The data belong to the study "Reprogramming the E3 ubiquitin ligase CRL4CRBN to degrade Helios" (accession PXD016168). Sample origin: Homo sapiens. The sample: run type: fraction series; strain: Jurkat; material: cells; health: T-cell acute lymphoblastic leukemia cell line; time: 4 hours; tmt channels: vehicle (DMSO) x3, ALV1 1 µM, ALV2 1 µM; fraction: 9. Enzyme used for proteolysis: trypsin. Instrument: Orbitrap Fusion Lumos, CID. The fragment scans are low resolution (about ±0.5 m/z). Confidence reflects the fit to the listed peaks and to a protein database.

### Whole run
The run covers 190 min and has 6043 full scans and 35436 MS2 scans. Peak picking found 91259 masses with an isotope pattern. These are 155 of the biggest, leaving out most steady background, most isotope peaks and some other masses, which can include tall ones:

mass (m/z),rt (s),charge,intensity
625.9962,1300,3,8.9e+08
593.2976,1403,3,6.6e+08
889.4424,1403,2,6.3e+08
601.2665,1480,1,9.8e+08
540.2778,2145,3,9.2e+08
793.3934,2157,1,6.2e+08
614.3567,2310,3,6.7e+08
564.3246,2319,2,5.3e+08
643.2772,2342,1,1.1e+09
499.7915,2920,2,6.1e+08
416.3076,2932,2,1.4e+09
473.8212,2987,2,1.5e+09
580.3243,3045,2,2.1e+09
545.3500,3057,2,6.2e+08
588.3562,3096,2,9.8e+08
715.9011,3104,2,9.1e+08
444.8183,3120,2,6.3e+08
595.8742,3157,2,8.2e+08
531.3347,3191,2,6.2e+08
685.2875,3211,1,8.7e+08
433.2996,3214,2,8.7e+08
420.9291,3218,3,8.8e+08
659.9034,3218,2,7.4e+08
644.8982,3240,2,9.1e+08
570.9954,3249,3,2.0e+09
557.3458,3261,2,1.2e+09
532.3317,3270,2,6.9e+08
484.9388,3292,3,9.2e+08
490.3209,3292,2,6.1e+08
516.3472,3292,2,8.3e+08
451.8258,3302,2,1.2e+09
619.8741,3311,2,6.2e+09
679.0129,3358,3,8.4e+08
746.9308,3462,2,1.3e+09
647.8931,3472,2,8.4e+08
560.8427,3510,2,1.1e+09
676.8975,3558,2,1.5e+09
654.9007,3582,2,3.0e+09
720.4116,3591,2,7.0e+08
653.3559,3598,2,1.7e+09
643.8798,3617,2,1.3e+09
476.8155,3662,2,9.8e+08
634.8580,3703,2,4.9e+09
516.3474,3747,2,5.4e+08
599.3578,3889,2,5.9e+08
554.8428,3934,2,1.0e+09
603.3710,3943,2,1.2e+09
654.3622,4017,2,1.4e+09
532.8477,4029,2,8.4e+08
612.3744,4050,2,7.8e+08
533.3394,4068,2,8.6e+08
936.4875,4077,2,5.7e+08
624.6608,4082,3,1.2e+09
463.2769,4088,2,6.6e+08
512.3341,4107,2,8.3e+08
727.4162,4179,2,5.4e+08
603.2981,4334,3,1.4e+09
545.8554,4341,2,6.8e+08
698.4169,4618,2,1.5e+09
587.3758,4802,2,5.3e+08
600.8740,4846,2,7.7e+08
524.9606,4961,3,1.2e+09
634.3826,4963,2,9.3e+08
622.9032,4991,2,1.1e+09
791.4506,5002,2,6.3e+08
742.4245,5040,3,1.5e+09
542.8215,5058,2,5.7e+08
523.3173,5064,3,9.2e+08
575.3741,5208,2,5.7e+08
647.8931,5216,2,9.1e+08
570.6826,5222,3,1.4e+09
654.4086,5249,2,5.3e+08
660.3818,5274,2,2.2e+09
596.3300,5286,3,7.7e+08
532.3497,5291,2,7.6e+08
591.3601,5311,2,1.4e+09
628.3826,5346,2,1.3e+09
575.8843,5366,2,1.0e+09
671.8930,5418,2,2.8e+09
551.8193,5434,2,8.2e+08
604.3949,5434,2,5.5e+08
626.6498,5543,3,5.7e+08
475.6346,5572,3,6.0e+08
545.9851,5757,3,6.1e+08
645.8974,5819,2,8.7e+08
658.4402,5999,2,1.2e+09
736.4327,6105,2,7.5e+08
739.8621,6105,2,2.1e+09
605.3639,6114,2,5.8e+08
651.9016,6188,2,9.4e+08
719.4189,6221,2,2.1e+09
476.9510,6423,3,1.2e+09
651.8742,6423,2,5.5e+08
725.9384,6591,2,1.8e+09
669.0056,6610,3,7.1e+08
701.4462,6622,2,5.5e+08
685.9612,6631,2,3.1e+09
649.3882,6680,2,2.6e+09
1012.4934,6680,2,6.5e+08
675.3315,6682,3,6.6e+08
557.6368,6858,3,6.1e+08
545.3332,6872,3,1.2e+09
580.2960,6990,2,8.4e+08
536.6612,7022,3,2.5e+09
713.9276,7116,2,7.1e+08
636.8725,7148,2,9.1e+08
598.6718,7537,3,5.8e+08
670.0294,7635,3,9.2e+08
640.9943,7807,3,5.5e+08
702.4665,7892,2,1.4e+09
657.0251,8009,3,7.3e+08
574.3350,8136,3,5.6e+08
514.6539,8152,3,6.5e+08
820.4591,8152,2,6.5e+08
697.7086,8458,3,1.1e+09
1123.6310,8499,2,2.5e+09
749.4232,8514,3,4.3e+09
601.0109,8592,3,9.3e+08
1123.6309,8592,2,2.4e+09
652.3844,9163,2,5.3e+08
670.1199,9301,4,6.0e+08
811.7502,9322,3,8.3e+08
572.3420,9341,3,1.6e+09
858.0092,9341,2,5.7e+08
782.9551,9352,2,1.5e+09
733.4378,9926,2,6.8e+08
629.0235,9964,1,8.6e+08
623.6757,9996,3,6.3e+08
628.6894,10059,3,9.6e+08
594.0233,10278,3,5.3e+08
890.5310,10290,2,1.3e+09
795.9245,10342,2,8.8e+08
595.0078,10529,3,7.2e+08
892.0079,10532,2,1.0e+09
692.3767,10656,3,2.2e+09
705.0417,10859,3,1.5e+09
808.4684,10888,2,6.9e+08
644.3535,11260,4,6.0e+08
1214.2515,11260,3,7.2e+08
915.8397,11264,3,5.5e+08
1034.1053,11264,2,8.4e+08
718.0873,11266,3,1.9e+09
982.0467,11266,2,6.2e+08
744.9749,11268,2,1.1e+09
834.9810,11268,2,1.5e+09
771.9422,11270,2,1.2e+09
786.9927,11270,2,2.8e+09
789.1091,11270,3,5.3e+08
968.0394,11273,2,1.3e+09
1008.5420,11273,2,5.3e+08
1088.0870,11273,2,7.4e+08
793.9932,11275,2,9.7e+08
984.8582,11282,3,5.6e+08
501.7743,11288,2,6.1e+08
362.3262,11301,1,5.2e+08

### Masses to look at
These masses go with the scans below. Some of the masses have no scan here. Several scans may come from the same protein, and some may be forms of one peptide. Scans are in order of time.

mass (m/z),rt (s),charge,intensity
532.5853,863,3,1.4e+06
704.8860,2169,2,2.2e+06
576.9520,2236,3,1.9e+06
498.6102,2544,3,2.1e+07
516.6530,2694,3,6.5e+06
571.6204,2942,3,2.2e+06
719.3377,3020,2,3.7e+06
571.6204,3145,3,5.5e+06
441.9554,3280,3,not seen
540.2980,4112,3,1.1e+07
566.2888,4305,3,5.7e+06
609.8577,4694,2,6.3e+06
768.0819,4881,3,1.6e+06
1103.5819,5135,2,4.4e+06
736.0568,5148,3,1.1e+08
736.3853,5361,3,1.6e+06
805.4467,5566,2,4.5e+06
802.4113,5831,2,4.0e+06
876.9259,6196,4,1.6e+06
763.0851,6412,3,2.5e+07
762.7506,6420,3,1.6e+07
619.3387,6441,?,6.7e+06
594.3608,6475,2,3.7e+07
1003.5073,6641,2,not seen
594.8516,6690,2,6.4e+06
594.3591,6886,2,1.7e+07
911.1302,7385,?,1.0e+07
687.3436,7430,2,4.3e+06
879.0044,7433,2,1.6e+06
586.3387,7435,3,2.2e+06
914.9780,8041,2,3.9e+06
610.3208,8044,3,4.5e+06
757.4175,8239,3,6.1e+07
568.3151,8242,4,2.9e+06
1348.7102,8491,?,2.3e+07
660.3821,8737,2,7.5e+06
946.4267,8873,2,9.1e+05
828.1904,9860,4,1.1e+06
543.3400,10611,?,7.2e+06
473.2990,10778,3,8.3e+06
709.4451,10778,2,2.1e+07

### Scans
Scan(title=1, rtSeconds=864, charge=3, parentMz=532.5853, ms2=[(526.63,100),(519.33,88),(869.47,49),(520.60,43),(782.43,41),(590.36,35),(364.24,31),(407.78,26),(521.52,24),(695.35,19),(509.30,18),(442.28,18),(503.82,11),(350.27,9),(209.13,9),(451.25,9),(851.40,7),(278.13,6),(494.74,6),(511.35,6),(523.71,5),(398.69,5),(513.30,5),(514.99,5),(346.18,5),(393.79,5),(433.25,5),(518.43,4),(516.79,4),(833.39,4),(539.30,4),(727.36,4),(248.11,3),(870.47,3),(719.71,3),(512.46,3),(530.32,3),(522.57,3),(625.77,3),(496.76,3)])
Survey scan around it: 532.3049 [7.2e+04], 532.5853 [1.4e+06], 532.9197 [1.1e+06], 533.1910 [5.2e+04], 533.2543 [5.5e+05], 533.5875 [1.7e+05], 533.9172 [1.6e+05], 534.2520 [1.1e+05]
Candidate sequences: {"[TMT6plex]-SSDAHSSWYNGR": "near certain"}
Protein: RNA-binding motif protein, X-linked 2 (RBMX2, Q9Y388)
Peak labels: 346.18 y3; 364.24 b5++; 407.78 b6++; 442.28 b7-H2O++; 451.25 b7++; 494.74 y8-H2O++; 503.82 y8++; 509.30 y4; 519.33 b3; 526.63 parent-H2O+++; 530.32 y9-H2O++; 539.30 y9++; 590.36 b4; 625.77 b9++; 695.35 y5; 727.36 b5; 782.43 y6; 851.40 y7-H2O; 869.47 y7; 870.47 y7 M+1

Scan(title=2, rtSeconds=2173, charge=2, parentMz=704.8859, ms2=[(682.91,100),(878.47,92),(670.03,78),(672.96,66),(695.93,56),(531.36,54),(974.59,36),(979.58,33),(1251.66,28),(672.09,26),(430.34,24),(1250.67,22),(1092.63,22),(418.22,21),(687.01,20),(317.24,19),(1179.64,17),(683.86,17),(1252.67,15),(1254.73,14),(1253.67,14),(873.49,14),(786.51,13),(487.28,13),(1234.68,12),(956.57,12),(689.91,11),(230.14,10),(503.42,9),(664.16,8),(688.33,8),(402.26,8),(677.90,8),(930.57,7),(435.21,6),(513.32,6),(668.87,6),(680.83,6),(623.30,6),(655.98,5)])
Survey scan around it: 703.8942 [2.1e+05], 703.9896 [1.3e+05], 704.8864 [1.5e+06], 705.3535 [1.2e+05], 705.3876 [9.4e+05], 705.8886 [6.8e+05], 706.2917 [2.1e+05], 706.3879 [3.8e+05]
Candidate sequences: {"[TMT6plex]-SLTPSASTPYR": "near certain"}
Protein: Ninein (NIN, Q8N4C6)
Peak labels: 317.24 b1; 402.26 a2; 418.22 y3-NH3; 430.34 b2; 435.21 y3; 503.42 a3; 513.32 b3-H2O; 531.36 b3; 623.30 y5; 695.93 parent-H2O++; 786.51 b6; 873.49 b7; 878.47 y8; 956.57 b8-H2O; 974.59 b8; 979.58 y9; 1092.63 y10; 1234.68 b10

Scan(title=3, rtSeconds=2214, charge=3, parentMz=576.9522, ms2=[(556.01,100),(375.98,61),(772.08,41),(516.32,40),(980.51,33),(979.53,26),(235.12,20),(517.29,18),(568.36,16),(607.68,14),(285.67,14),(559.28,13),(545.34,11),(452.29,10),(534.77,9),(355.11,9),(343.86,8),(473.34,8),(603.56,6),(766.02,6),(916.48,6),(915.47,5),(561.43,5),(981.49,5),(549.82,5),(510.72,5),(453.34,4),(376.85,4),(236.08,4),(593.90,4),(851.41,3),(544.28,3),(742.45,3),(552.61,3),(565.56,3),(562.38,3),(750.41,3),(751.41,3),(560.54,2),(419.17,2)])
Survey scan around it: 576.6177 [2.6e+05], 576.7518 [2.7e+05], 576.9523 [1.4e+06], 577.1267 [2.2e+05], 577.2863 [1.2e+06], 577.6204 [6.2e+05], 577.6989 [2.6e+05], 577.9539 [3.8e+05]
Candidate sequences: {"[TMT6plex]-SPM[Oxidation]VGFDPHPPM[Oxidation]R": "very likely"}
Protein: Isoform 3 of Transducin-like enhancer protein 3 (TLE3, Q04726-3) (or a close relative)
Peak labels: 375.98 y6++; 419.17 y3; 516.32 y4; 517.29 y4 M+1; 561.43 b3; 607.68 b9++; 750.41 y6; 979.53 b7

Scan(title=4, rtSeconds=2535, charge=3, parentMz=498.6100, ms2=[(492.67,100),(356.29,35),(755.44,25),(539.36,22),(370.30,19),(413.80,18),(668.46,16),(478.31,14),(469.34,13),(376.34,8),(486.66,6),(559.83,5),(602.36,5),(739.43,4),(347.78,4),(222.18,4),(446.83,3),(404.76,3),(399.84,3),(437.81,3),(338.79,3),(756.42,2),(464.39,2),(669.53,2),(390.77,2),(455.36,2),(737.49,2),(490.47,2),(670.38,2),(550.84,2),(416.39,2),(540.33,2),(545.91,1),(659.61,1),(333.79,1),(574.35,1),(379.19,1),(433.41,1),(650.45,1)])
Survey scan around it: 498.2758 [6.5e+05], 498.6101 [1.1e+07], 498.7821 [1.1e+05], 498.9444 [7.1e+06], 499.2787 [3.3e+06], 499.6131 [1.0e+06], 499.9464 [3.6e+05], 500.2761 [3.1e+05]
Candidate sequences: {"[TMT6plex]-VSWHSEYK[TMT6plex]": "near certain"}
Protein: RNA-binding motif protein, X-linked 2 (RBMX2, Q9Y388)
Peak labels: 370.30 b4++; 376.34 y1; 404.76 b5-H2O++; 413.80 b5++; 437.81 y5-H2O++; 446.83 y5++; 469.34 b6-H2O++; 478.31 b6++; 492.67 parent-H2O+++; 539.36 y2; 540.33 y2 M+1; 559.83 b7++; 602.36 b3; 668.46 y3; 669.53 y3 M+1; 739.43 b4; 755.44 y4; 756.42 y4 M+1

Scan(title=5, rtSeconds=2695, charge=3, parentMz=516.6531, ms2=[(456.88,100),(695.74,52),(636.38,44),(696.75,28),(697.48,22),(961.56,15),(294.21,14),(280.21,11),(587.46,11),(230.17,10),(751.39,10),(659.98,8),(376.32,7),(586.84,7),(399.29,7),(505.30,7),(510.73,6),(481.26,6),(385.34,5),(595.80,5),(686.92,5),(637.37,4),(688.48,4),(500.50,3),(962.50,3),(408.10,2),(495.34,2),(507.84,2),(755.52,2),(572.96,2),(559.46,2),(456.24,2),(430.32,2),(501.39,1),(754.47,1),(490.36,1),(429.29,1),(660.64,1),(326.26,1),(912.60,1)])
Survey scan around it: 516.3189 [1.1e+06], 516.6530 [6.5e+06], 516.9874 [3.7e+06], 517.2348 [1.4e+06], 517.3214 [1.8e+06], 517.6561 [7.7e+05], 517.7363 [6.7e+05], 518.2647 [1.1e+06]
Candidate sequences: {"[TMT6plex]-K[TMT6plex]PIDMEK[TMT6plex]": "near certain"}
Protein: Trafficking protein particle complex subunit 10 (TRAPPC10, P48553)
Peak labels: 294.21 b1++; 399.29 b3++; 456.88 b4++; 481.26 y6++; 505.30 y2; 510.73 parent-H2O+++; 586.84 b6++; 587.46 b1; 636.38 y3; 637.37 y3 M+1; 751.39 y4; 912.60 b4; 961.56 y6; 962.50 y6 M+1

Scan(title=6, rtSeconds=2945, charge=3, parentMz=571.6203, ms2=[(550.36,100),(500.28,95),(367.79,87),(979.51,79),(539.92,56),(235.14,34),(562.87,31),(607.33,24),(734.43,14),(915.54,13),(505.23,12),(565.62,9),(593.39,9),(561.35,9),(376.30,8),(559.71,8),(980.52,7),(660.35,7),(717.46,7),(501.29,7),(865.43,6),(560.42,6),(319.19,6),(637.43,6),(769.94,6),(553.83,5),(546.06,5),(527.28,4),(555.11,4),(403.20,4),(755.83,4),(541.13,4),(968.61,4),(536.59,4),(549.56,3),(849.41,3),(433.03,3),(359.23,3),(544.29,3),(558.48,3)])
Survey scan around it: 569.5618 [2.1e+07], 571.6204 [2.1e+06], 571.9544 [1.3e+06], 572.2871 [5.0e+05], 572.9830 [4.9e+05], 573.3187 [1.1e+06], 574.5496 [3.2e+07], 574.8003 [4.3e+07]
Relative to scan 3, this peptide measures about 16.00 Da lighter. The peaks in common include scan 3's b3, b7 and b9++. Moved by the same mass, divided by the ion's charge: scan 3's y3 to 403.20, y4 to 500.28, y6 to 734.43, y6++ to 367.79.
Candidate sequences: {"[TMT6plex]-SPM[Oxidation]VGFDPHPPMR": "near certain"}
Protein: Isoform 3 of Transducin-like enhancer protein 3 (TLE3, Q04726-3) (or a close relative)
Peak labels: 319.19 y5++; 367.79 y6++; 403.20 y3; 500.28 y4; 501.29 y4 M+1; 527.28 y9++; 561.35 b3; 565.62 parent-H2O+++; 607.33 b9++; 637.43 y5; 660.35 b4; 717.46 b5; 734.43 y6; 769.94 b12++; 849.41 y7; 979.51 b7; 980.52 b7 M+1

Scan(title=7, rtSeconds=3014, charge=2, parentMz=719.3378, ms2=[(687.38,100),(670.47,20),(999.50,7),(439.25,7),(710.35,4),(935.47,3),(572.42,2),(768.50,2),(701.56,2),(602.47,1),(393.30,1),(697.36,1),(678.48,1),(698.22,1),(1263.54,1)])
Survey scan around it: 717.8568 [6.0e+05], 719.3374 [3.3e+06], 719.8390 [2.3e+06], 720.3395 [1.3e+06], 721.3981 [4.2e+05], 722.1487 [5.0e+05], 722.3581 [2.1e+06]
Candidate sequences: {"[TMT6plex]-YM[Oxidation]WGTDTYR": "very likely"}
Protein: Ubiquitin conjugation factor E4 A (UBE4A, Q14139)
Peak labels: 393.30 b1; 439.25 y3; 710.35 parent-H2O++; 999.50 b6; 1263.54 b8

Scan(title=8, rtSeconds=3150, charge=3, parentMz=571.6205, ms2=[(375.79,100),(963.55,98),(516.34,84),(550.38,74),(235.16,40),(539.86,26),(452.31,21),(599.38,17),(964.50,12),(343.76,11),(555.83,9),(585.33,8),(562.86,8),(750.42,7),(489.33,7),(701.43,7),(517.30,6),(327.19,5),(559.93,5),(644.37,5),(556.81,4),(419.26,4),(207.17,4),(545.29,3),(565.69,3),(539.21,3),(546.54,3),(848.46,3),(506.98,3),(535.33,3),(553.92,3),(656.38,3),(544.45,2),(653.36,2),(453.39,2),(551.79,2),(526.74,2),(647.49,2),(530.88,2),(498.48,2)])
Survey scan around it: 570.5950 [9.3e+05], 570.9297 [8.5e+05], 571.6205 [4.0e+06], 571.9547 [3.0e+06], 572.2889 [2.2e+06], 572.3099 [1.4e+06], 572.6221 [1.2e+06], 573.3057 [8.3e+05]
Relative to scan 3, the neutral mass is about 16.00 Da lighter. Shared peaks include that scan's y3, y4, y6 and y6++. Shifted by that mass, divided by the ion's charge: scan 3's b3 to 545.29, b7 to 963.55, b9++ to 599.38.
Candidate sequences: {"[TMT6plex]-SPMVGFDPHPPM[Oxidation]R": "near certain"}
Protein: Isoform 3 of Transducin-like enhancer protein 3 (TLE3, Q04726-3) (or a close relative)
Peak labels: 327.19 y5++; 375.79 y6++; 419.26 y3; 506.98 y8++; 516.34 y4; 530.88 b8++; 535.33 y9++; 545.29 b3; 599.38 b9++; 644.37 b4; 653.36 y5; 701.43 b5; 750.42 y6; 848.46 b6; 963.55 b7; 964.50 b7 M+1

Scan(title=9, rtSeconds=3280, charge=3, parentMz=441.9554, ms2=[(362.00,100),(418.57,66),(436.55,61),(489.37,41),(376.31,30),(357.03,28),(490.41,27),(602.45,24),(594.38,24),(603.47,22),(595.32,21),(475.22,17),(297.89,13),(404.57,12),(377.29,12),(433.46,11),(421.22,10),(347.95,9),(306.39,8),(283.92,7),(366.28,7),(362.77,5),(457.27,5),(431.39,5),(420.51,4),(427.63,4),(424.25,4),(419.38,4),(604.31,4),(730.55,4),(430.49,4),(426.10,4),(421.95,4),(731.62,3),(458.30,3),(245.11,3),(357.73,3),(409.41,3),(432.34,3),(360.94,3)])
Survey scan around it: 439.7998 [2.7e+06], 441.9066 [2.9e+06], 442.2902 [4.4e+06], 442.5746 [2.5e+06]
Candidate sequences: {"[TMT6plex]-NLHQILK[TMT6plex]": "likely", "[TMT6plex]-NLHQLLK[TMT6plex]": "long shot"}
Protein: Focadhesin (FOCAD, Q5VW36) (or a close relative)
Peak labels, taking the likeliest candidate: 297.89 b3++; 362.00 b4++; 376.31 y1; 418.57 b5++; 457.27 b2; 475.22 b6++; 489.37 y2; 594.38 b3; 602.45 y3; 730.55 y4

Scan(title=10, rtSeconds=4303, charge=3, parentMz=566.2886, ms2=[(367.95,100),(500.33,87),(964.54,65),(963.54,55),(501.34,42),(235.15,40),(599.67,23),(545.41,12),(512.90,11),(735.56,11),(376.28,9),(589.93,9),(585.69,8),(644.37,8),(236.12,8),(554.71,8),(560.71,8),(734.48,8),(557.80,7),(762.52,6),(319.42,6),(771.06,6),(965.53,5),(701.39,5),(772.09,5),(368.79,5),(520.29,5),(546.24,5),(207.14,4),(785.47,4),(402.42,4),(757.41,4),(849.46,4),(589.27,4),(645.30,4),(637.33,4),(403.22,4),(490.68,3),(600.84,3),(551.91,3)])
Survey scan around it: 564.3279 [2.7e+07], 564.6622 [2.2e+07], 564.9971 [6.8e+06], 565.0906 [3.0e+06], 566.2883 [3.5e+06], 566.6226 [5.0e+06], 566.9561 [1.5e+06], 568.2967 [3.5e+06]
Against scan 6, the neutral mass is about 16.00 Da lighter. The peaks in common include scan 6's y4, y5, y5++, y6, y6++ and y7. Moved by the same mass, divided by the ion's charge: that scan's b3 to 545.41, b4 to 644.37, b5 to 701.39, b7 to 963.54, b9++ to 599.67.
Candidate sequences: {"[TMT6plex]-SPMVGFDPHPPMR": "near certain"}
Protein: Isoform 3 of Transducin-like enhancer protein 3 (TLE3, Q04726-3) (or a close relative)
Peak labels: 319.42 y5++; 367.95 y6++; 500.33 y4; 545.41 b3; 546.24 b3 M+1; 599.67 b9++; 637.33 y5; 644.37 b4; 645.30 b4 M+1; 701.39 b5; 734.48 y6; 849.46 y7; 963.54 b7

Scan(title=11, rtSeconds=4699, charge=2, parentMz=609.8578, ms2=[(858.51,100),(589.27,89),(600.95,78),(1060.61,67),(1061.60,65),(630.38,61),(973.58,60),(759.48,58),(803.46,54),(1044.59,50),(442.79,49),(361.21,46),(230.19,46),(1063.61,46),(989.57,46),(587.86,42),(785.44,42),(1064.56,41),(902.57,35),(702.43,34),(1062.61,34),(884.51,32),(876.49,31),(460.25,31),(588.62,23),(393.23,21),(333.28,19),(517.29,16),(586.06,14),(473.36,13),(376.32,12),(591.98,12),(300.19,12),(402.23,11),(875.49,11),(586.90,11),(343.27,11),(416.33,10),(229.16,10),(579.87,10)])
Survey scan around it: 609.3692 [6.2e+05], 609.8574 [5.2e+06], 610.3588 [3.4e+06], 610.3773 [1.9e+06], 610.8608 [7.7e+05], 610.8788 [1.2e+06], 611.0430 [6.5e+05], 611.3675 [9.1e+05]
Candidate sequences: {"[TMT6plex]-MVELTVAAR": "near certain"}
Protein: Selenocysteine insertion sequence-binding protein 2 (SECISBP2, Q96T21)
Peak labels: 229.16 y2-NH3; 300.19 y3-NH3; 333.28 a1; 361.21 b1; 416.33 y4; 460.25 b2; 517.29 y5; 589.27 b3; 600.95 parent-H2O++; 630.38 y6; 702.43 b4; 759.48 y7; 785.44 b5-H2O; 803.46 b5; 858.51 y8; 884.51 b6-H2O; 902.57 b6; 973.58 b7; 1044.59 b8

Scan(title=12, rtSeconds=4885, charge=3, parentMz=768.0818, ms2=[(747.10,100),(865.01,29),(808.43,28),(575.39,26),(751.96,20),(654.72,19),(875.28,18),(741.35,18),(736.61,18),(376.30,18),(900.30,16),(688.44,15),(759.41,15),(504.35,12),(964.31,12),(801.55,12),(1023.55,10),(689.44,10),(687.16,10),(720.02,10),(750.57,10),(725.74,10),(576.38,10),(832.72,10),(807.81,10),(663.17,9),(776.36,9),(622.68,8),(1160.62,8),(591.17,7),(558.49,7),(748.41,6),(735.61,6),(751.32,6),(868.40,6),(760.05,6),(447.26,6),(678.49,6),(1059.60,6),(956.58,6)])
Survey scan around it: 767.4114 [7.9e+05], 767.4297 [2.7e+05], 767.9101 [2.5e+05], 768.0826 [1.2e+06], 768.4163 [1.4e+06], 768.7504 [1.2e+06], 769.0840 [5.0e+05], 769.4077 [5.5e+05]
Candidate sequences: {"[TMT6plex]-M[Oxidation]NM[Oxidation]NILHQEELIAQK[TMT6plex]": "near certain"}
Protein: SURP and G-patch domain-containing protein 1 (SUGP1, Q8IWZ8)
Peak labels: 376.30 y1; 504.35 y2; 575.39 y3; 576.38 y3 M+1; 663.17 y9++; 687.16 b9++; 688.44 y4; 776.36 y11++; 801.55 y5; 807.81 b11++; 900.30 b13++; 964.31 b14++; 1059.60 y7

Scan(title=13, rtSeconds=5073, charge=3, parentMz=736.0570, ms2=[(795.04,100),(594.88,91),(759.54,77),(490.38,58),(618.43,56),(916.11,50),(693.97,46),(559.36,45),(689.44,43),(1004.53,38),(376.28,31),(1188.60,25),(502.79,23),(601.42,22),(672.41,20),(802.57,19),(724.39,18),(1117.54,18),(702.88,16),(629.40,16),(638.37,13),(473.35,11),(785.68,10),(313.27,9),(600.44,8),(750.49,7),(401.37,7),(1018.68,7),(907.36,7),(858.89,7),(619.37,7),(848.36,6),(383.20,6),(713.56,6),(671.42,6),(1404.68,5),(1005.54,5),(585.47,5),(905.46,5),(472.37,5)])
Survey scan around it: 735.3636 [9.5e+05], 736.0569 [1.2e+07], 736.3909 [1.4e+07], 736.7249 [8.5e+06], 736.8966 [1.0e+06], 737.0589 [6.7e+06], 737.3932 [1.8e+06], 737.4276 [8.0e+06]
Candidate sequences: {"[TMT6plex]-C[Carbamidomethyl]SQDQGVLASELAQNK[TMT6plex]": "near certain"}
Protein: Coiled-coil domain-containing protein 86 (CCDC86, Q9H6F5)
Peak labels: 376.28 y1; 472.37 y2-H2O; 473.35 y2-NH3; 490.38 y2; 502.79 b7++; 559.36 b8++; 594.88 b9++; 600.44 y3-H2O; 601.42 y3-NH3; 618.43 y3; 619.37 y3 M+1; 629.40 b10-H2O++; 638.37 b10++; 672.41 y4-NH3; 689.44 y4; 693.97 b11-H2O++; 702.88 b11++; 750.49 b12-H2O++; 759.54 b12++; 795.04 b13++; 802.57 y5; 848.36 b5; 858.89 b14++; 905.46 b6; 916.11 b15++; 1004.53 b7; 1005.54 b7 M+1; 1018.68 y7; 1117.54 b8; 1188.60 b9; 1404.68 b11

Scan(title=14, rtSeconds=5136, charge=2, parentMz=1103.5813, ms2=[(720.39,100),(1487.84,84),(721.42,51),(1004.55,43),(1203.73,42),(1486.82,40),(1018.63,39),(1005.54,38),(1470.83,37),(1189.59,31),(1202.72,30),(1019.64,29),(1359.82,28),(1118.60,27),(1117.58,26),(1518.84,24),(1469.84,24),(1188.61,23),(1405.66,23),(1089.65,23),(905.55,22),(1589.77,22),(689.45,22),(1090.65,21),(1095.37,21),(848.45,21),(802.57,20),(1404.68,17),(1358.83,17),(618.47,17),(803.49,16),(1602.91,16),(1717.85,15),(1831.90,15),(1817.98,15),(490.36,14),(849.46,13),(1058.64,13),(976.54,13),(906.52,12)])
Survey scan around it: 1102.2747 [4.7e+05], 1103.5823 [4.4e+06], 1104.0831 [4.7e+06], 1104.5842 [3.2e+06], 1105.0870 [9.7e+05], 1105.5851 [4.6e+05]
The same neutral mass as scan 13, in a different charge state. Recurring here: that scan's b8, b9, b11, y2, y3, y4, y5 and y7.
Candidate sequences: {"[TMT6plex]-C[Carbamidomethyl]SQDQGVLASELAQNK[TMT6plex]": "near certain"}
Protein: Coiled-coil domain-containing protein 86 (CCDC86, Q9H6F5)
Peak labels: 490.36 y2; 618.47 y3; 689.45 y4; 720.39 b4; 721.42 b4 M+1; 802.57 y5; 848.45 b5; 849.46 b5 M+1; 905.55 b6; 906.52 b6 M+1; 976.54 a7; 1004.55 b7; 1018.63 y7; 1019.64 y7 M+1; 1089.65 y8; 1095.37 parent-NH3++; 1117.58 b8; 1188.61 b9; 1202.72 y9; 1358.83 y11; 1404.68 b11; 1469.84 y12-NH3; 1486.82 y12

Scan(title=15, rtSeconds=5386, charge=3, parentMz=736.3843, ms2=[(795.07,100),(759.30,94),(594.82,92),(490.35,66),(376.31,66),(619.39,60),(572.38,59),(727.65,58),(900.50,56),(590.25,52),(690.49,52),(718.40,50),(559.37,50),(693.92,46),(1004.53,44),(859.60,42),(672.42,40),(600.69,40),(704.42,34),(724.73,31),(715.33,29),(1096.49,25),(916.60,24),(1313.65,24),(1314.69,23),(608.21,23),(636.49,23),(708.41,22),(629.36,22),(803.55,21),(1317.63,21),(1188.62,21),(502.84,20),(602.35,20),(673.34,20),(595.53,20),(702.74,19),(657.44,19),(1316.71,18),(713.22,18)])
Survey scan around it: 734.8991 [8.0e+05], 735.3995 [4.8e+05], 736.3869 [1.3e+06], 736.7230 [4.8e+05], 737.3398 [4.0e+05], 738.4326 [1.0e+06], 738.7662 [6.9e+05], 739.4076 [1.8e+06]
Against scan 13, this peptide measures about 0.98 Da heavier. The peaks in common include scan 13's b9, b9++, b11++, b12++, b13++, b15++, y1 and y2.
Candidate sequences: {"[TMT6plex]-C[Carbamidomethyl]SQDQGVLASELAQ[Deamidated]NK[TMT6plex]": "very likely"}
Protein: Coiled-coil domain-containing protein 86 (CCDC86, Q9H6F5)
Peak labels: 376.31 y1; 490.35 y2; 502.84 b7++; 559.37 b8++; 594.82 b9++; 602.35 y9++ or y3-NH3; 619.39 y3; 629.36 b10-H2O++; 672.42 y4-H2O; 673.34 y4-H2O M+1; 690.49 y4; 693.92 b11-H2O++; 702.74 b11++; 759.30 b12++; 795.07 b13++; 803.55 y5; 859.60 b14++; 916.60 b15++; 1004.53 b7; 1188.62 b9

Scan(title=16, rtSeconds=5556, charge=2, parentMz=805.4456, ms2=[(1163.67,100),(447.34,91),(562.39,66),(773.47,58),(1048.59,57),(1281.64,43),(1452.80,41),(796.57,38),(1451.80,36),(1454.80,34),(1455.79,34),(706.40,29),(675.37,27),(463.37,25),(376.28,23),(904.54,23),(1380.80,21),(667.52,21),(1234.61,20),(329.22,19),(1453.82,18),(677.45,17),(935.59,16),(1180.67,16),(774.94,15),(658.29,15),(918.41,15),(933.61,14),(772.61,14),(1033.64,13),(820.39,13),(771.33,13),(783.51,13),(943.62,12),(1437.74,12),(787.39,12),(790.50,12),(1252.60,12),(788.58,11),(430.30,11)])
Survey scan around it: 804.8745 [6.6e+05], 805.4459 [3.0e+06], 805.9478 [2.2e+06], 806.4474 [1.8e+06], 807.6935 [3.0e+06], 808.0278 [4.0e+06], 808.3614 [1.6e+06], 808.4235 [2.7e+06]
Candidate sequences: {"[TMT6plex]-VTFENIDDAK[TMT6plex]": "near certain"}
Protein: Cold-inducible RNA-binding protein (CIRBP, Q14011)
Peak labels: 329.22 b1; 376.28 y1; 430.30 b2; 447.34 y2; 562.39 y3; 677.45 y4; 706.40 b4; 773.47 y5-NH3; 790.50 y5; 796.57 parent-H2O++; 820.39 b5; 904.54 y6; 933.61 b6; 1033.64 y7; 1048.59 b7; 1163.67 b8; 1180.67 y8; 1234.61 b9; 1281.64 y9

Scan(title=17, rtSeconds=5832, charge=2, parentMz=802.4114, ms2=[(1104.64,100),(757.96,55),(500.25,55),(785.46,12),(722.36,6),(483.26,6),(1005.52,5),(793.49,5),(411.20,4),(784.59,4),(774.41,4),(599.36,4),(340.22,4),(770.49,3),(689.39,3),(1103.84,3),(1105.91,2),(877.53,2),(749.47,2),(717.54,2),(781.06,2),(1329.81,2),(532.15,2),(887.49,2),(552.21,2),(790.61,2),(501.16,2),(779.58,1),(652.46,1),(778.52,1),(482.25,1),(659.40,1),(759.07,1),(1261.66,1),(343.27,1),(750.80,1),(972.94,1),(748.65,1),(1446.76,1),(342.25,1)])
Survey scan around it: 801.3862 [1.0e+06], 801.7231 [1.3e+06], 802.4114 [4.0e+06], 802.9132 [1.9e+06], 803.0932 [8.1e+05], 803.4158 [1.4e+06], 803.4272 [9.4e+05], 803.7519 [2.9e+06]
Candidate sequences: {"[TMT6plex]-ITC[Carbamidomethyl]LC[Carbamidomethyl]QVPQNAA": "near certain"}
Protein: Alanine--tRNA ligase, cytoplasmic (AARS1, P49588)
Peak labels: 483.26 y5-NH3; 500.25 y5; 501.16 y5 M+1; 599.36 y6; 689.39 a4; 793.49 parent-H2O++; 877.53 b5; 1005.52 b6; 1104.64 b7

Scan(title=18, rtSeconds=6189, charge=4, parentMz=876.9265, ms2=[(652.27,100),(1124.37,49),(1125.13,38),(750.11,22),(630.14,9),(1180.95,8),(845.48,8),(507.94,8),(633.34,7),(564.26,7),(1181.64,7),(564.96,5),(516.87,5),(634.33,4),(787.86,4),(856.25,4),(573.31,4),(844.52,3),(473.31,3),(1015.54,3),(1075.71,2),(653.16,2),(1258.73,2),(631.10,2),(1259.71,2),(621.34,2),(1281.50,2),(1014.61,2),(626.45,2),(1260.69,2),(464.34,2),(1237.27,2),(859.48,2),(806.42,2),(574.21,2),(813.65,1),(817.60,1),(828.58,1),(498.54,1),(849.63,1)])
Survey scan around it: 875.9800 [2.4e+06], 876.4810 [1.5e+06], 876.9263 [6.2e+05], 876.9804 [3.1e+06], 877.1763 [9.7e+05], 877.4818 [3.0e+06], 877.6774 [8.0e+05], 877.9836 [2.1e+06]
Candidate sequences: {"[TMT6plex]-M[Oxidation]GQAPSQSLLPPAQDQPRS[Phospho]PVPSAFSDQSR": "long shot", "[TMT6plex]-M[Oxidation]GQAPSQSLLPPAQDQPRSPVPSAFS[Phospho]DQSR": "long shot", "[TMT6plex]-M[Oxidation]GQAPSQSLLPPAQDQPRSPVPSAFSDQS[Phospho]R": "long shot", "[TMT6plex]-M[Oxidation]GQAPSQSLLPPAQDQPRSPVPS[Phospho]AFSDQSR": "long shot"}
Protein: Serine/arginine repetitive matrix protein 2 (SRRM2, Q9UQ35), if the peptide is right
Peak labels, taking the likeliest candidate: 630.14 b10++ or y12-H3PO4++; 633.34 b4; 634.33 b4 M+1; 652.27 y18-H3PO4+++; 750.11 y20+++; 1015.54 b8-NH3; 1124.37 y20++; 1180.95 y21++; 1258.73 b10

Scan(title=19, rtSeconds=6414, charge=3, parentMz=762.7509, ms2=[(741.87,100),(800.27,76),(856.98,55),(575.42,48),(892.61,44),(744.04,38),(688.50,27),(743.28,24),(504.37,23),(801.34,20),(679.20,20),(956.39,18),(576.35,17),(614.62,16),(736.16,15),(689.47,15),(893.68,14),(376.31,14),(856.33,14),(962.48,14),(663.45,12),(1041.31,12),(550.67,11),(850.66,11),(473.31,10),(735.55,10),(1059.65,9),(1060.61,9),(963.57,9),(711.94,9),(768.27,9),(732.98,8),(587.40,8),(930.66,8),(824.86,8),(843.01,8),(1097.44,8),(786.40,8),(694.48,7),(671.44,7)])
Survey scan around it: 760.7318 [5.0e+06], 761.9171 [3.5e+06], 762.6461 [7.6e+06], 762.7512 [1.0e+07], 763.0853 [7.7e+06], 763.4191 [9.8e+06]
Against scan 12, this peptide measures about 15.99 Da lighter. Recurring here: that scan's y1, y2, y3, y4 and y7. Shifted by that mass, divided by the ion's charge: scan 12's b9++ to 679.20, b11++ to 800.27, b14++ to 956.39.
Candidate sequences: {"[TMT6plex]-MNM[Oxidation]NILHQEELIAQK[TMT6plex]": "likely", "[TMT6plex]-M[Oxidation]NMNILHQEELIAQK[TMT6plex]": "long shot"}
Protein: SURP and G-patch domain-containing protein 1 (SUGP1, Q8IWZ8)
Peak labels, taking the likeliest candidate: 376.31 y1; 504.37 y2; 575.42 y3; 576.35 y3 M+1; 614.62 b8++; 671.44 y4-NH3; 679.20 b9++; 688.50 y4; 689.47 y4 M+1; 743.28 b10++; 800.27 b11++; 856.33 b12++; 930.66 y6; 956.39 b14++; 962.48 b6; 1059.65 y7

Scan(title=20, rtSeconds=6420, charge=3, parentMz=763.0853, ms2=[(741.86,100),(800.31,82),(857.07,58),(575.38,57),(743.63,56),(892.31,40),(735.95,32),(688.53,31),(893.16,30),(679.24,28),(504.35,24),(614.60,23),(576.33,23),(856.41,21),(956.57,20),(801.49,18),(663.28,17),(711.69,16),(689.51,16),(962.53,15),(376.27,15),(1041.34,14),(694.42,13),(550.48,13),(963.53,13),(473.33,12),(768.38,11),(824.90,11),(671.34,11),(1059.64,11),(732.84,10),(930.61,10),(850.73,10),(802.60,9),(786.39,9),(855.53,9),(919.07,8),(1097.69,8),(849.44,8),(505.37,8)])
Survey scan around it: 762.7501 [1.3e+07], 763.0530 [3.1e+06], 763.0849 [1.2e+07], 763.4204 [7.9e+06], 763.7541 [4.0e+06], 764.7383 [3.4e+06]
Candidate sequences: {"[TMT6plex]-MNM[Oxidation]NILHQEELIAQK[TMT6plex] selected as M+1": "likely", "[TMT6plex]-M[Oxidation]NMNILHQEELIAQK[TMT6plex] selected as M+1": "long shot"}
Protein: SURP and G-patch domain-containing protein 1 (SUGP1, Q8IWZ8)
Peak labels, taking the likeliest candidate: 376.27 y1; 504.35 y2; 505.37 y2 M+1; 550.48 b7++; 575.38 y3; 576.33 y3 M+1; 614.60 b8++; 663.28 y9++; 679.24 b9++; 688.53 y4; 689.51 y4 M+1; 743.63 b10++; 800.31 b11++; 849.44 b5; 856.41 b12++; 892.31 b13++; 930.61 y6; 962.53 b6; 1059.64 y7

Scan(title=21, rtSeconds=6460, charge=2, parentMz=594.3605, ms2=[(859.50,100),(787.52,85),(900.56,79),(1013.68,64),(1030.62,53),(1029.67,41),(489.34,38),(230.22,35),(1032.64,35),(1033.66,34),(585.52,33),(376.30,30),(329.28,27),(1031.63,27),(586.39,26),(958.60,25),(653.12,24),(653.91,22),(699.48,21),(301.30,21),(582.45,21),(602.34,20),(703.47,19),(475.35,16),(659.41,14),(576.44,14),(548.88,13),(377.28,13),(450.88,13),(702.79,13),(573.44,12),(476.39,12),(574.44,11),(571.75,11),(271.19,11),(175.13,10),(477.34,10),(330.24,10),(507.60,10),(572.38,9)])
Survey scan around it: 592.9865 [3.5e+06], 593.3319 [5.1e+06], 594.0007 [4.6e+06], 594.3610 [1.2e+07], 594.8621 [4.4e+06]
Candidate sequences: {"[TMT6plex]-VC[Carbamidomethyl]IGQILR": "near certain"}
Protein: Focadhesin (FOCAD, Q5VW36)
Peak labels: 175.13 y1; 271.19 y2-NH3; 301.30 a1; 329.28 b1; 489.34 b2; 585.52 parent-H2O++; 586.39 y5; 602.34 b3; 659.41 b4; 699.48 y6; 787.52 b5; 859.50 y7; 900.56 b6; 1013.68 b7

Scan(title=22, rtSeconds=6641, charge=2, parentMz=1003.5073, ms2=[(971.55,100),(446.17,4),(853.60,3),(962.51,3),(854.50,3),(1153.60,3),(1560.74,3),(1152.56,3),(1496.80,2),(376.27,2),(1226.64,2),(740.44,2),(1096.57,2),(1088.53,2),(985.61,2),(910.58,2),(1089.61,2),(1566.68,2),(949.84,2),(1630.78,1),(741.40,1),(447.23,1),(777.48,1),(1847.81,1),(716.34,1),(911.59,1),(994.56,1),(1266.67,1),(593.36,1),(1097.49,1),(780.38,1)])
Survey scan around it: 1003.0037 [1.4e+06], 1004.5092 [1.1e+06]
Candidate sequences: no confident match

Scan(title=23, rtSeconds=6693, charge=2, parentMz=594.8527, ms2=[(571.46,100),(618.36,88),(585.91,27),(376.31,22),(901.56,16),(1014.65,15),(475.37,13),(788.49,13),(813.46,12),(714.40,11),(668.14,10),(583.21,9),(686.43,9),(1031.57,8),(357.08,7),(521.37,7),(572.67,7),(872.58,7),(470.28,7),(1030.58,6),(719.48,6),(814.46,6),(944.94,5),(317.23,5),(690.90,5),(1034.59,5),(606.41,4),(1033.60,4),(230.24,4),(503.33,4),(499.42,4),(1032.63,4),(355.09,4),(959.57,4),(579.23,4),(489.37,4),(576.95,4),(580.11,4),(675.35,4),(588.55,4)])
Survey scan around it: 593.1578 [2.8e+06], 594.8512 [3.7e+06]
Candidate sequences: {"[TMT6plex]-SWN[Deamidated]GLILR": "near certain"}
Protein: Trafficking protein particle complex subunit 10 (TRAPPC10, P48553)
Peak labels: 317.23 b1; 475.37 a2; 503.33 b2; 571.46 y5; 585.91 parent-H2O++; 618.36 b3; 675.35 b4; 686.43 y6; 788.49 b5; 872.58 y7; 901.56 b6; 1014.65 b7

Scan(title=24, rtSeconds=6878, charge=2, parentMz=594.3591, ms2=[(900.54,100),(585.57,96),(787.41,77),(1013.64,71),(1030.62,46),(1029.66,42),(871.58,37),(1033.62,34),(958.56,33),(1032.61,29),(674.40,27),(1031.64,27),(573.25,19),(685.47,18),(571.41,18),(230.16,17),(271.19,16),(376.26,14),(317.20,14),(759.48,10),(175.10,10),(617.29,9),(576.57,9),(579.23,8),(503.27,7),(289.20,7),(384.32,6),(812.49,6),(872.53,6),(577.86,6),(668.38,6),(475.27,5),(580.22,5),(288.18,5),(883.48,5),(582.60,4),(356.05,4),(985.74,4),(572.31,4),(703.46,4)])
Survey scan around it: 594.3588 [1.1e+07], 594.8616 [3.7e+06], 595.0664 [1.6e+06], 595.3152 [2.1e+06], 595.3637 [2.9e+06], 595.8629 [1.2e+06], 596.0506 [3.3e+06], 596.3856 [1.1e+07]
Relative to scan 23, this peptide measures about 0.99 Da lighter. The peaks in common include that scan's b1, b2 and y5.
Candidate sequences: {"[TMT6plex]-SWNGLILR": "near certain"}
Protein: Trafficking protein particle complex subunit 10 (TRAPPC10, P48553)
Peak labels: 175.10 y1; 271.19 y2-NH3; 288.18 y2; 289.20 a1; 317.20 b1; 384.32 y3-NH3; 475.27 a2; 503.27 b2; 571.41 y5; 572.31 y5 M+1; 585.57 parent-H2O++; 617.29 b3; 668.38 y6-NH3; 674.40 b4; 685.47 y6; 759.48 a5; 787.41 b5; 871.58 y7; 883.48 b6-NH3; 900.54 b6; 1013.64 b7

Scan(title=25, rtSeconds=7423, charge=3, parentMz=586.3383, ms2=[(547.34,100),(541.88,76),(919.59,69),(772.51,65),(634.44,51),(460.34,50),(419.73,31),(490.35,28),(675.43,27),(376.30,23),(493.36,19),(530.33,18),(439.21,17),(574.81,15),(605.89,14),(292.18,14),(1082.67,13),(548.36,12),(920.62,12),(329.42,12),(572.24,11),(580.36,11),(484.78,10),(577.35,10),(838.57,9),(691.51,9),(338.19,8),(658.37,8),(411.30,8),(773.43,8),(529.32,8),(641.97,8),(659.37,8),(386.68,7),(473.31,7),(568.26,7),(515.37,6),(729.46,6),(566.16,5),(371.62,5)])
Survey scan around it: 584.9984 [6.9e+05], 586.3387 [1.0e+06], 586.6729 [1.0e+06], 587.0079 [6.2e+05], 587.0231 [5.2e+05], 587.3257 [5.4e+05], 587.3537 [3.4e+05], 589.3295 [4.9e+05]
Candidate sequences: {"[TMT6plex]-VSVSGIFYQGNK[TMT6plex]": "near certain"}
Protein: Protein-glucosylgalactosylhydroxylysine glucosidase (PGGHG, Q32M88)
Peak labels: 338.19 y4++; 376.30 y1; 386.68 b6++; 419.73 y5++; 460.34 b7++; 473.31 y2-NH3; 490.35 y2; 493.36 y6++; 515.37 b3; 529.32 y3-H2O; 530.33 y3-NH3; 541.88 b8++; 547.34 y3; 548.36 y3 M+1; 580.36 parent-H2O+++; 605.89 b9++; 634.44 b10++; 658.37 y4-NH3; 675.43 y4; 691.51 b11++; 772.51 b6; 773.43 b6 M+1; 838.57 y5; 919.59 b7; 920.62 b7 M+1; 1082.67 b8

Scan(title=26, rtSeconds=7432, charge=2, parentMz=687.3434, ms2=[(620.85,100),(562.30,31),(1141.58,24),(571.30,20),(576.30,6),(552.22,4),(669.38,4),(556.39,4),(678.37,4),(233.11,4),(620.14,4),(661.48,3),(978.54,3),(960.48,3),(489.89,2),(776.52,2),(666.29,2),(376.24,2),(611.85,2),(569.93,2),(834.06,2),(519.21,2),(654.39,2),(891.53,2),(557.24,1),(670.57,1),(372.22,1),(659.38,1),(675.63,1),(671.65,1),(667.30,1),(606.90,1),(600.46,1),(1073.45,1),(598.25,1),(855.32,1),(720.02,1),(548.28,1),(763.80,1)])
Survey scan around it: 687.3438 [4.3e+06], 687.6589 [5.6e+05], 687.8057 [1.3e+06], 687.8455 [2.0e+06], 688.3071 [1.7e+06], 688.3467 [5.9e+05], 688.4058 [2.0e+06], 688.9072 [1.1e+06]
Candidate sequences: {"[TMT6plex]-AAFGISDSYVD": "near certain"}
Protein: Serine/arginine repetitive matrix protein 2 (SRRM2, Q9UQ35)
Peak labels: 233.11 y2; 571.30 b9++; 576.30 b4; 661.48 a5; 678.37 parent-H2O++; 776.52 b6; 891.53 b7; 960.48 b8-H2O; 978.54 b8; 1141.58 b9

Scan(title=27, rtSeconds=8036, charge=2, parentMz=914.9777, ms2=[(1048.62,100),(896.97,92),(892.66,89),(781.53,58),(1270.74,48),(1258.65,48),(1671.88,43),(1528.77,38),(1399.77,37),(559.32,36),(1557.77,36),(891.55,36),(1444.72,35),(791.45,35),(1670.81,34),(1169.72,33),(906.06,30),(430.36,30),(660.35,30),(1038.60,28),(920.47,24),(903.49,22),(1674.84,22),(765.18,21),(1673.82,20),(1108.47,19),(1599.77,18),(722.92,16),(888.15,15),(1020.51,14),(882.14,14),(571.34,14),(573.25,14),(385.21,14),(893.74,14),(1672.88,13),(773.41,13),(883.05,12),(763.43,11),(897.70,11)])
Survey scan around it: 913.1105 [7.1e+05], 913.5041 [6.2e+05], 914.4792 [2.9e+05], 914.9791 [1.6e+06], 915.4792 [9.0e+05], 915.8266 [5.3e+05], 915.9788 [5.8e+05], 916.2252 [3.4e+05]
Candidate sequences: {"[TMT6plex]-AEETMEQPLWIPR": "near certain"}
Protein: Platelet-activating factor acetylhydrolase 2, cytoplasmic (PAFAH2, Q99487)
Peak labels: 385.21 y3; 430.36 b2; 559.32 b3; 571.34 y4; 660.35 b4; 763.43 a5; 765.18 y12++; 773.41 b5-H2O; 781.53 y6; 791.45 b5; 903.49 b6-NH3; 906.06 parent-H2O++; 920.47 b6; 1020.51 a7 or y8-H2O; 1038.60 y8; 1048.62 b7; 1169.72 y9; 1258.65 b9; 1270.74 y10; 1399.77 y11; 1444.72 b10; 1528.77 y12; 1557.77 b11

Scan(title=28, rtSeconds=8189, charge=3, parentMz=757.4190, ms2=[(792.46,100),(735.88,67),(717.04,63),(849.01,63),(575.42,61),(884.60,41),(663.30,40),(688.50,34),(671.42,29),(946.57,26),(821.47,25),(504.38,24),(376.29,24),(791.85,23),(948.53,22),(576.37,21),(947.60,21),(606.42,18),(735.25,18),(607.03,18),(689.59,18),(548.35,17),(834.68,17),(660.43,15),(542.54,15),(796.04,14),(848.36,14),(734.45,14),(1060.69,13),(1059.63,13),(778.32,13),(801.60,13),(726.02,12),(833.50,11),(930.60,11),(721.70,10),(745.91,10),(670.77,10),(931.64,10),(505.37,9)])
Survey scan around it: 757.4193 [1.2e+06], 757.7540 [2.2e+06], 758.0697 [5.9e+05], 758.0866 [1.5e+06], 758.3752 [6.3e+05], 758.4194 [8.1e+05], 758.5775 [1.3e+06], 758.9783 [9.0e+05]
Against scan 12, the neutral mass is about 31.99 Da lighter. Recurring here: that scan's y1, y2, y3, y4, y5, y7 and y9++. Shifted by that mass, divided by the ion's charge: scan 12's b9++ to 670.77, b11++ to 791.85.
Candidate sequences: {"[TMT6plex]-MNMNILHQEELIAQK[TMT6plex]": "near certain"}
Protein: SURP and G-patch domain-containing protein 1 (SUGP1, Q8IWZ8)
Peak labels: 376.29 y1; 504.38 y2; 505.37 y2 M+1; 542.54 b7++; 575.42 y3; 576.37 y3 M+1; 606.42 b3 or b8++; 663.30 y9++; 670.77 b9++; 688.50 y4; 689.59 y4 M+1; 735.25 b10++; 791.85 b11++; 801.60 y5; 833.50 b5; 848.36 b12++; 930.60 y6; 946.57 b6; 1059.63 y7

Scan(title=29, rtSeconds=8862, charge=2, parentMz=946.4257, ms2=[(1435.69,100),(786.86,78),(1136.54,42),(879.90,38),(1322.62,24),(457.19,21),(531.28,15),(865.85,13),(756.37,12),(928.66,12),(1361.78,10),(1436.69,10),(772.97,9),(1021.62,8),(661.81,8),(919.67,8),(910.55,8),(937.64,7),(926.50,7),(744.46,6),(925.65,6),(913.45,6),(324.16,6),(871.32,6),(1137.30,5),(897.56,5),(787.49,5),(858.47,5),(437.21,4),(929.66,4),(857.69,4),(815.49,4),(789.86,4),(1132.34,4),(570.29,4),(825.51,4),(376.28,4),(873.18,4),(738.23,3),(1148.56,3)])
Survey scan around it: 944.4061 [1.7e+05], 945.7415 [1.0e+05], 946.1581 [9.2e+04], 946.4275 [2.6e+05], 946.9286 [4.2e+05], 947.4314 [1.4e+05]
Candidate sequences: {"[TMT6plex]-EGDNVNYDWIHWD": "near certain"}
Protein: 1,4-alpha-glucan-branching enzyme (GBE1, Q04446)
Peak labels: 457.19 y3; 531.28 b3; 570.29 y4; 744.46 b5; 756.37 y5; 786.86 b11++; 858.47 b6; 871.32 y6; 879.90 b12++; 937.64 parent-H2O++; 1021.62 b7; 1136.54 b8; 1148.56 y8; 1322.62 b9; 1361.78 y10; 1435.69 b10; 1436.69 b10 M+1

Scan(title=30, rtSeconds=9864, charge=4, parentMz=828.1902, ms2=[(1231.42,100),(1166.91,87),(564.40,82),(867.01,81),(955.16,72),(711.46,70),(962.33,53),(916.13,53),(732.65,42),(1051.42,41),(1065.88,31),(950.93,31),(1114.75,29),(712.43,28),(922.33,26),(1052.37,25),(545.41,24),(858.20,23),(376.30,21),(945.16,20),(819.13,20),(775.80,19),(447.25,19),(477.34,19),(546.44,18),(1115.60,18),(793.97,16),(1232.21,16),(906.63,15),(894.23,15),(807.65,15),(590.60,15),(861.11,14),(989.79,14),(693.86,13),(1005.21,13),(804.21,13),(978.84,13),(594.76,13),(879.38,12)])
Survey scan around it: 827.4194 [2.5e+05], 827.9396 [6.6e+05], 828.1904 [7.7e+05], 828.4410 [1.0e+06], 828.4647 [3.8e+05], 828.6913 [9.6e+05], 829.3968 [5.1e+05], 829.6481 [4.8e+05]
Candidate sequences: {"[TMT6plex]-LSDLLEVDK[TMT6plex]DEALTESDEHFSTK[TMT6plex] selected as M+1": "near certain"}
Protein: Trafficking protein particle complex subunit 10 (TRAPPC10, P48553)
Peak labels: 376.30 y1; 477.34 y2; 545.41 b3; 564.40 y3; 590.60 y8++; 711.46 y4; 712.43 y4 M+1; 732.65 y15+++; 793.97 b10++; 867.01 b19+++; 894.23 b12++; 916.13 b20+++; 922.33 y20+++; 945.16 b21+++; 950.93 b13++; 978.84 b22+++; 989.79 y22+++; 1065.88 b15++; 1114.75 b8; 1115.60 b8 M+1; 1166.91 b17++; 1231.42 b18++

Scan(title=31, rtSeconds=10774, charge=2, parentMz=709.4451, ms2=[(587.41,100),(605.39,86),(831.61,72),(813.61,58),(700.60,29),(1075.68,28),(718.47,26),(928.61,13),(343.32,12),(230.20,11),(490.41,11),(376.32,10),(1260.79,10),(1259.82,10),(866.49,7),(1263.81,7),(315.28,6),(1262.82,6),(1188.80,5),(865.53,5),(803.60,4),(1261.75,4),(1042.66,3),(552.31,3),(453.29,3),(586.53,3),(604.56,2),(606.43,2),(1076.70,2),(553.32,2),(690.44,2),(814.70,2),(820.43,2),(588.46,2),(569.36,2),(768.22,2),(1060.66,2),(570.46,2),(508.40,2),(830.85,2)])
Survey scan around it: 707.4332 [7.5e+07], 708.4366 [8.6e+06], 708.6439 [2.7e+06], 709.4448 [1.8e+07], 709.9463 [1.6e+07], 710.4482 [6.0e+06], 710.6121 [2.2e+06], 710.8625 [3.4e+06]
Candidate sequences: {"[TMT6plex]-IFDLLPNK[TMT6plex]": "near certain"}
Protein: Focadhesin (FOCAD, Q5VW36)
Peak labels: 315.28 a1; 343.32 b1; 376.32 y1; 490.41 y2 or b2; 569.36 y3-H2O; 587.41 y3; 588.46 y3 M+1; 605.39 b3; 606.43 b3 M+1; 690.44 a4; 718.47 b4; 803.60 a5; 813.61 y5; 814.70 y5 M+1; 831.61 b5; 928.61 y6 or b6; 1042.66 b7; 1075.68 y7; 1076.70 y7 M+1

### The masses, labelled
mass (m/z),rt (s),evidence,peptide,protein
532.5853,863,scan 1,[TMT6plex]-SSDAHSSWYNGR,RBMX2
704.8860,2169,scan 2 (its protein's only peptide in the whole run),[TMT6plex]-SLTPSASTPYR,NIN (rests on one peptide)
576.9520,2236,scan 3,[TMT6plex]-SPM[Oxidation]VGFDPHPPM[Oxidation]R,TLE3 (or a close relative)
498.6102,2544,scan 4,[TMT6plex]-VSWHSEYK[TMT6plex],RBMX2
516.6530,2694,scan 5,[TMT6plex]-K[TMT6plex]PIDMEK[TMT6plex],TRAPPC10
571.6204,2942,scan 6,[TMT6plex]-SPM[Oxidation]VGFDPHPPMR,TLE3 (or a close relative)
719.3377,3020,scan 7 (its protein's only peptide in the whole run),[TMT6plex]-YM[Oxidation]WGTDTYR,UBE4A (rests on one peptide)
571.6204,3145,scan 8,[TMT6plex]-SPMVGFDPHPPM[Oxidation]R,TLE3 (or a close relative)
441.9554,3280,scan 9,[TMT6plex]-NLHQILK[TMT6plex] (I or L uncertain),FOCAD (or a close relative)
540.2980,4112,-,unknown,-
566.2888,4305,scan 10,[TMT6plex]-SPMVGFDPHPPMR,TLE3 (or a close relative)
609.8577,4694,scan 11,[TMT6plex]-MVELTVAAR,SECISBP2
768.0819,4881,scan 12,[TMT6plex]-M[Oxidation]NM[Oxidation]NILHQEELIAQK[TMT6plex],SUGP1
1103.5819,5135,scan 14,[TMT6plex]-C[Carbamidomethyl]SQDQGVLASELAQNK[TMT6plex],CCDC86
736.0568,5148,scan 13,[TMT6plex]-C[Carbamidomethyl]SQDQGVLASELAQNK[TMT6plex],CCDC86
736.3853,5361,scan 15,[TMT6plex]-C[Carbamidomethyl]SQDQGVLASELAQ[Deamidated]NK[TMT6plex],CCDC86
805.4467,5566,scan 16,[TMT6plex]-VTFENIDDAK[TMT6plex],CIRBP
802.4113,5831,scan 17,[TMT6plex]-ITC[Carbamidomethyl]LC[Carbamidomethyl]QVPQNAA,AARS1
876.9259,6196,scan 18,[TMT6plex]-M[Oxidation]GQAPSQSLLPPAQDQPRS[Phospho]PVPSAFSDQSR (only a guess),"SRRM2, if the peptide is right"
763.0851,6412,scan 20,[TMT6plex]-MNM[Oxidation]NILHQEELIAQK[TMT6plex] selected as M+1 (site uncertain),SUGP1
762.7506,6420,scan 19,[TMT6plex]-MNM[Oxidation]NILHQEELIAQK[TMT6plex] (site uncertain),SUGP1
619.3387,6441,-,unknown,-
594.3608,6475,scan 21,[TMT6plex]-VC[Carbamidomethyl]IGQILR,FOCAD
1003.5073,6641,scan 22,unknown,-
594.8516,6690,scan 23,[TMT6plex]-SWN[Deamidated]GLILR,TRAPPC10
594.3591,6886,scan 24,[TMT6plex]-SWNGLILR,TRAPPC10
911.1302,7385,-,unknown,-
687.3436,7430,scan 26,[TMT6plex]-AAFGISDSYVD,SRRM2
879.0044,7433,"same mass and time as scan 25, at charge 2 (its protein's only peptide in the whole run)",[TMT6plex]-VSVSGIFYQGNK[TMT6plex],PGGHG (rests on one peptide)
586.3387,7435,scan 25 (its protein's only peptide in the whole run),[TMT6plex]-VSVSGIFYQGNK[TMT6plex],PGGHG (rests on one peptide)
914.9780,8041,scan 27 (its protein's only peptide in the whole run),[TMT6plex]-AEETMEQPLWIPR,PAFAH2 (rests on one peptide)
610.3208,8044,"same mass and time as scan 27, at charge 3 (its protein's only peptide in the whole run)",[TMT6plex]-AEETMEQPLWIPR,PAFAH2 (rests on one peptide)
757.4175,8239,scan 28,[TMT6plex]-MNMNILHQEELIAQK[TMT6plex],SUGP1
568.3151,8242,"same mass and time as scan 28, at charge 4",[TMT6plex]-MNMNILHQEELIAQK[TMT6plex],SUGP1
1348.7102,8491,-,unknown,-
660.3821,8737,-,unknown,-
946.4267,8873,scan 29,[TMT6plex]-EGDNVNYDWIHWD,GBE1
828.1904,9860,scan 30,[TMT6plex]-LSDLLEVDK[TMT6plex]DEALTESDEHFSTK[TMT6plex] selected as M+1,TRAPPC10
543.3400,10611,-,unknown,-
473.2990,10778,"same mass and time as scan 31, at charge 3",[TMT6plex]-IFDLLPNK[TMT6plex],FOCAD
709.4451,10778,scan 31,[TMT6plex]-IFDLLPNK[TMT6plex],FOCAD

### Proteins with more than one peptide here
- Scans 1 and 4: 2 peptides of RNA-binding motif protein, X-linked 2 (RBMX2, Q9Y388). These scans cover residues 26-33 and 272-283 of its 322 residues.
- Scans 5, 23, 24 and 30: 3 peptides of Trafficking protein particle complex subunit 10 (TRAPPC10, P48553). These scans cover residues 278-292 and 1089-1111 of its 1259 residues.
- Scans 9, 21 and 31: 3 peptides of Focadhesin (FOCAD, Q5VW36). These scans cover residues 467-473, 521-528 and 1537-1544 of its 1801 residues. 1 of the peptides could also come from a close relative.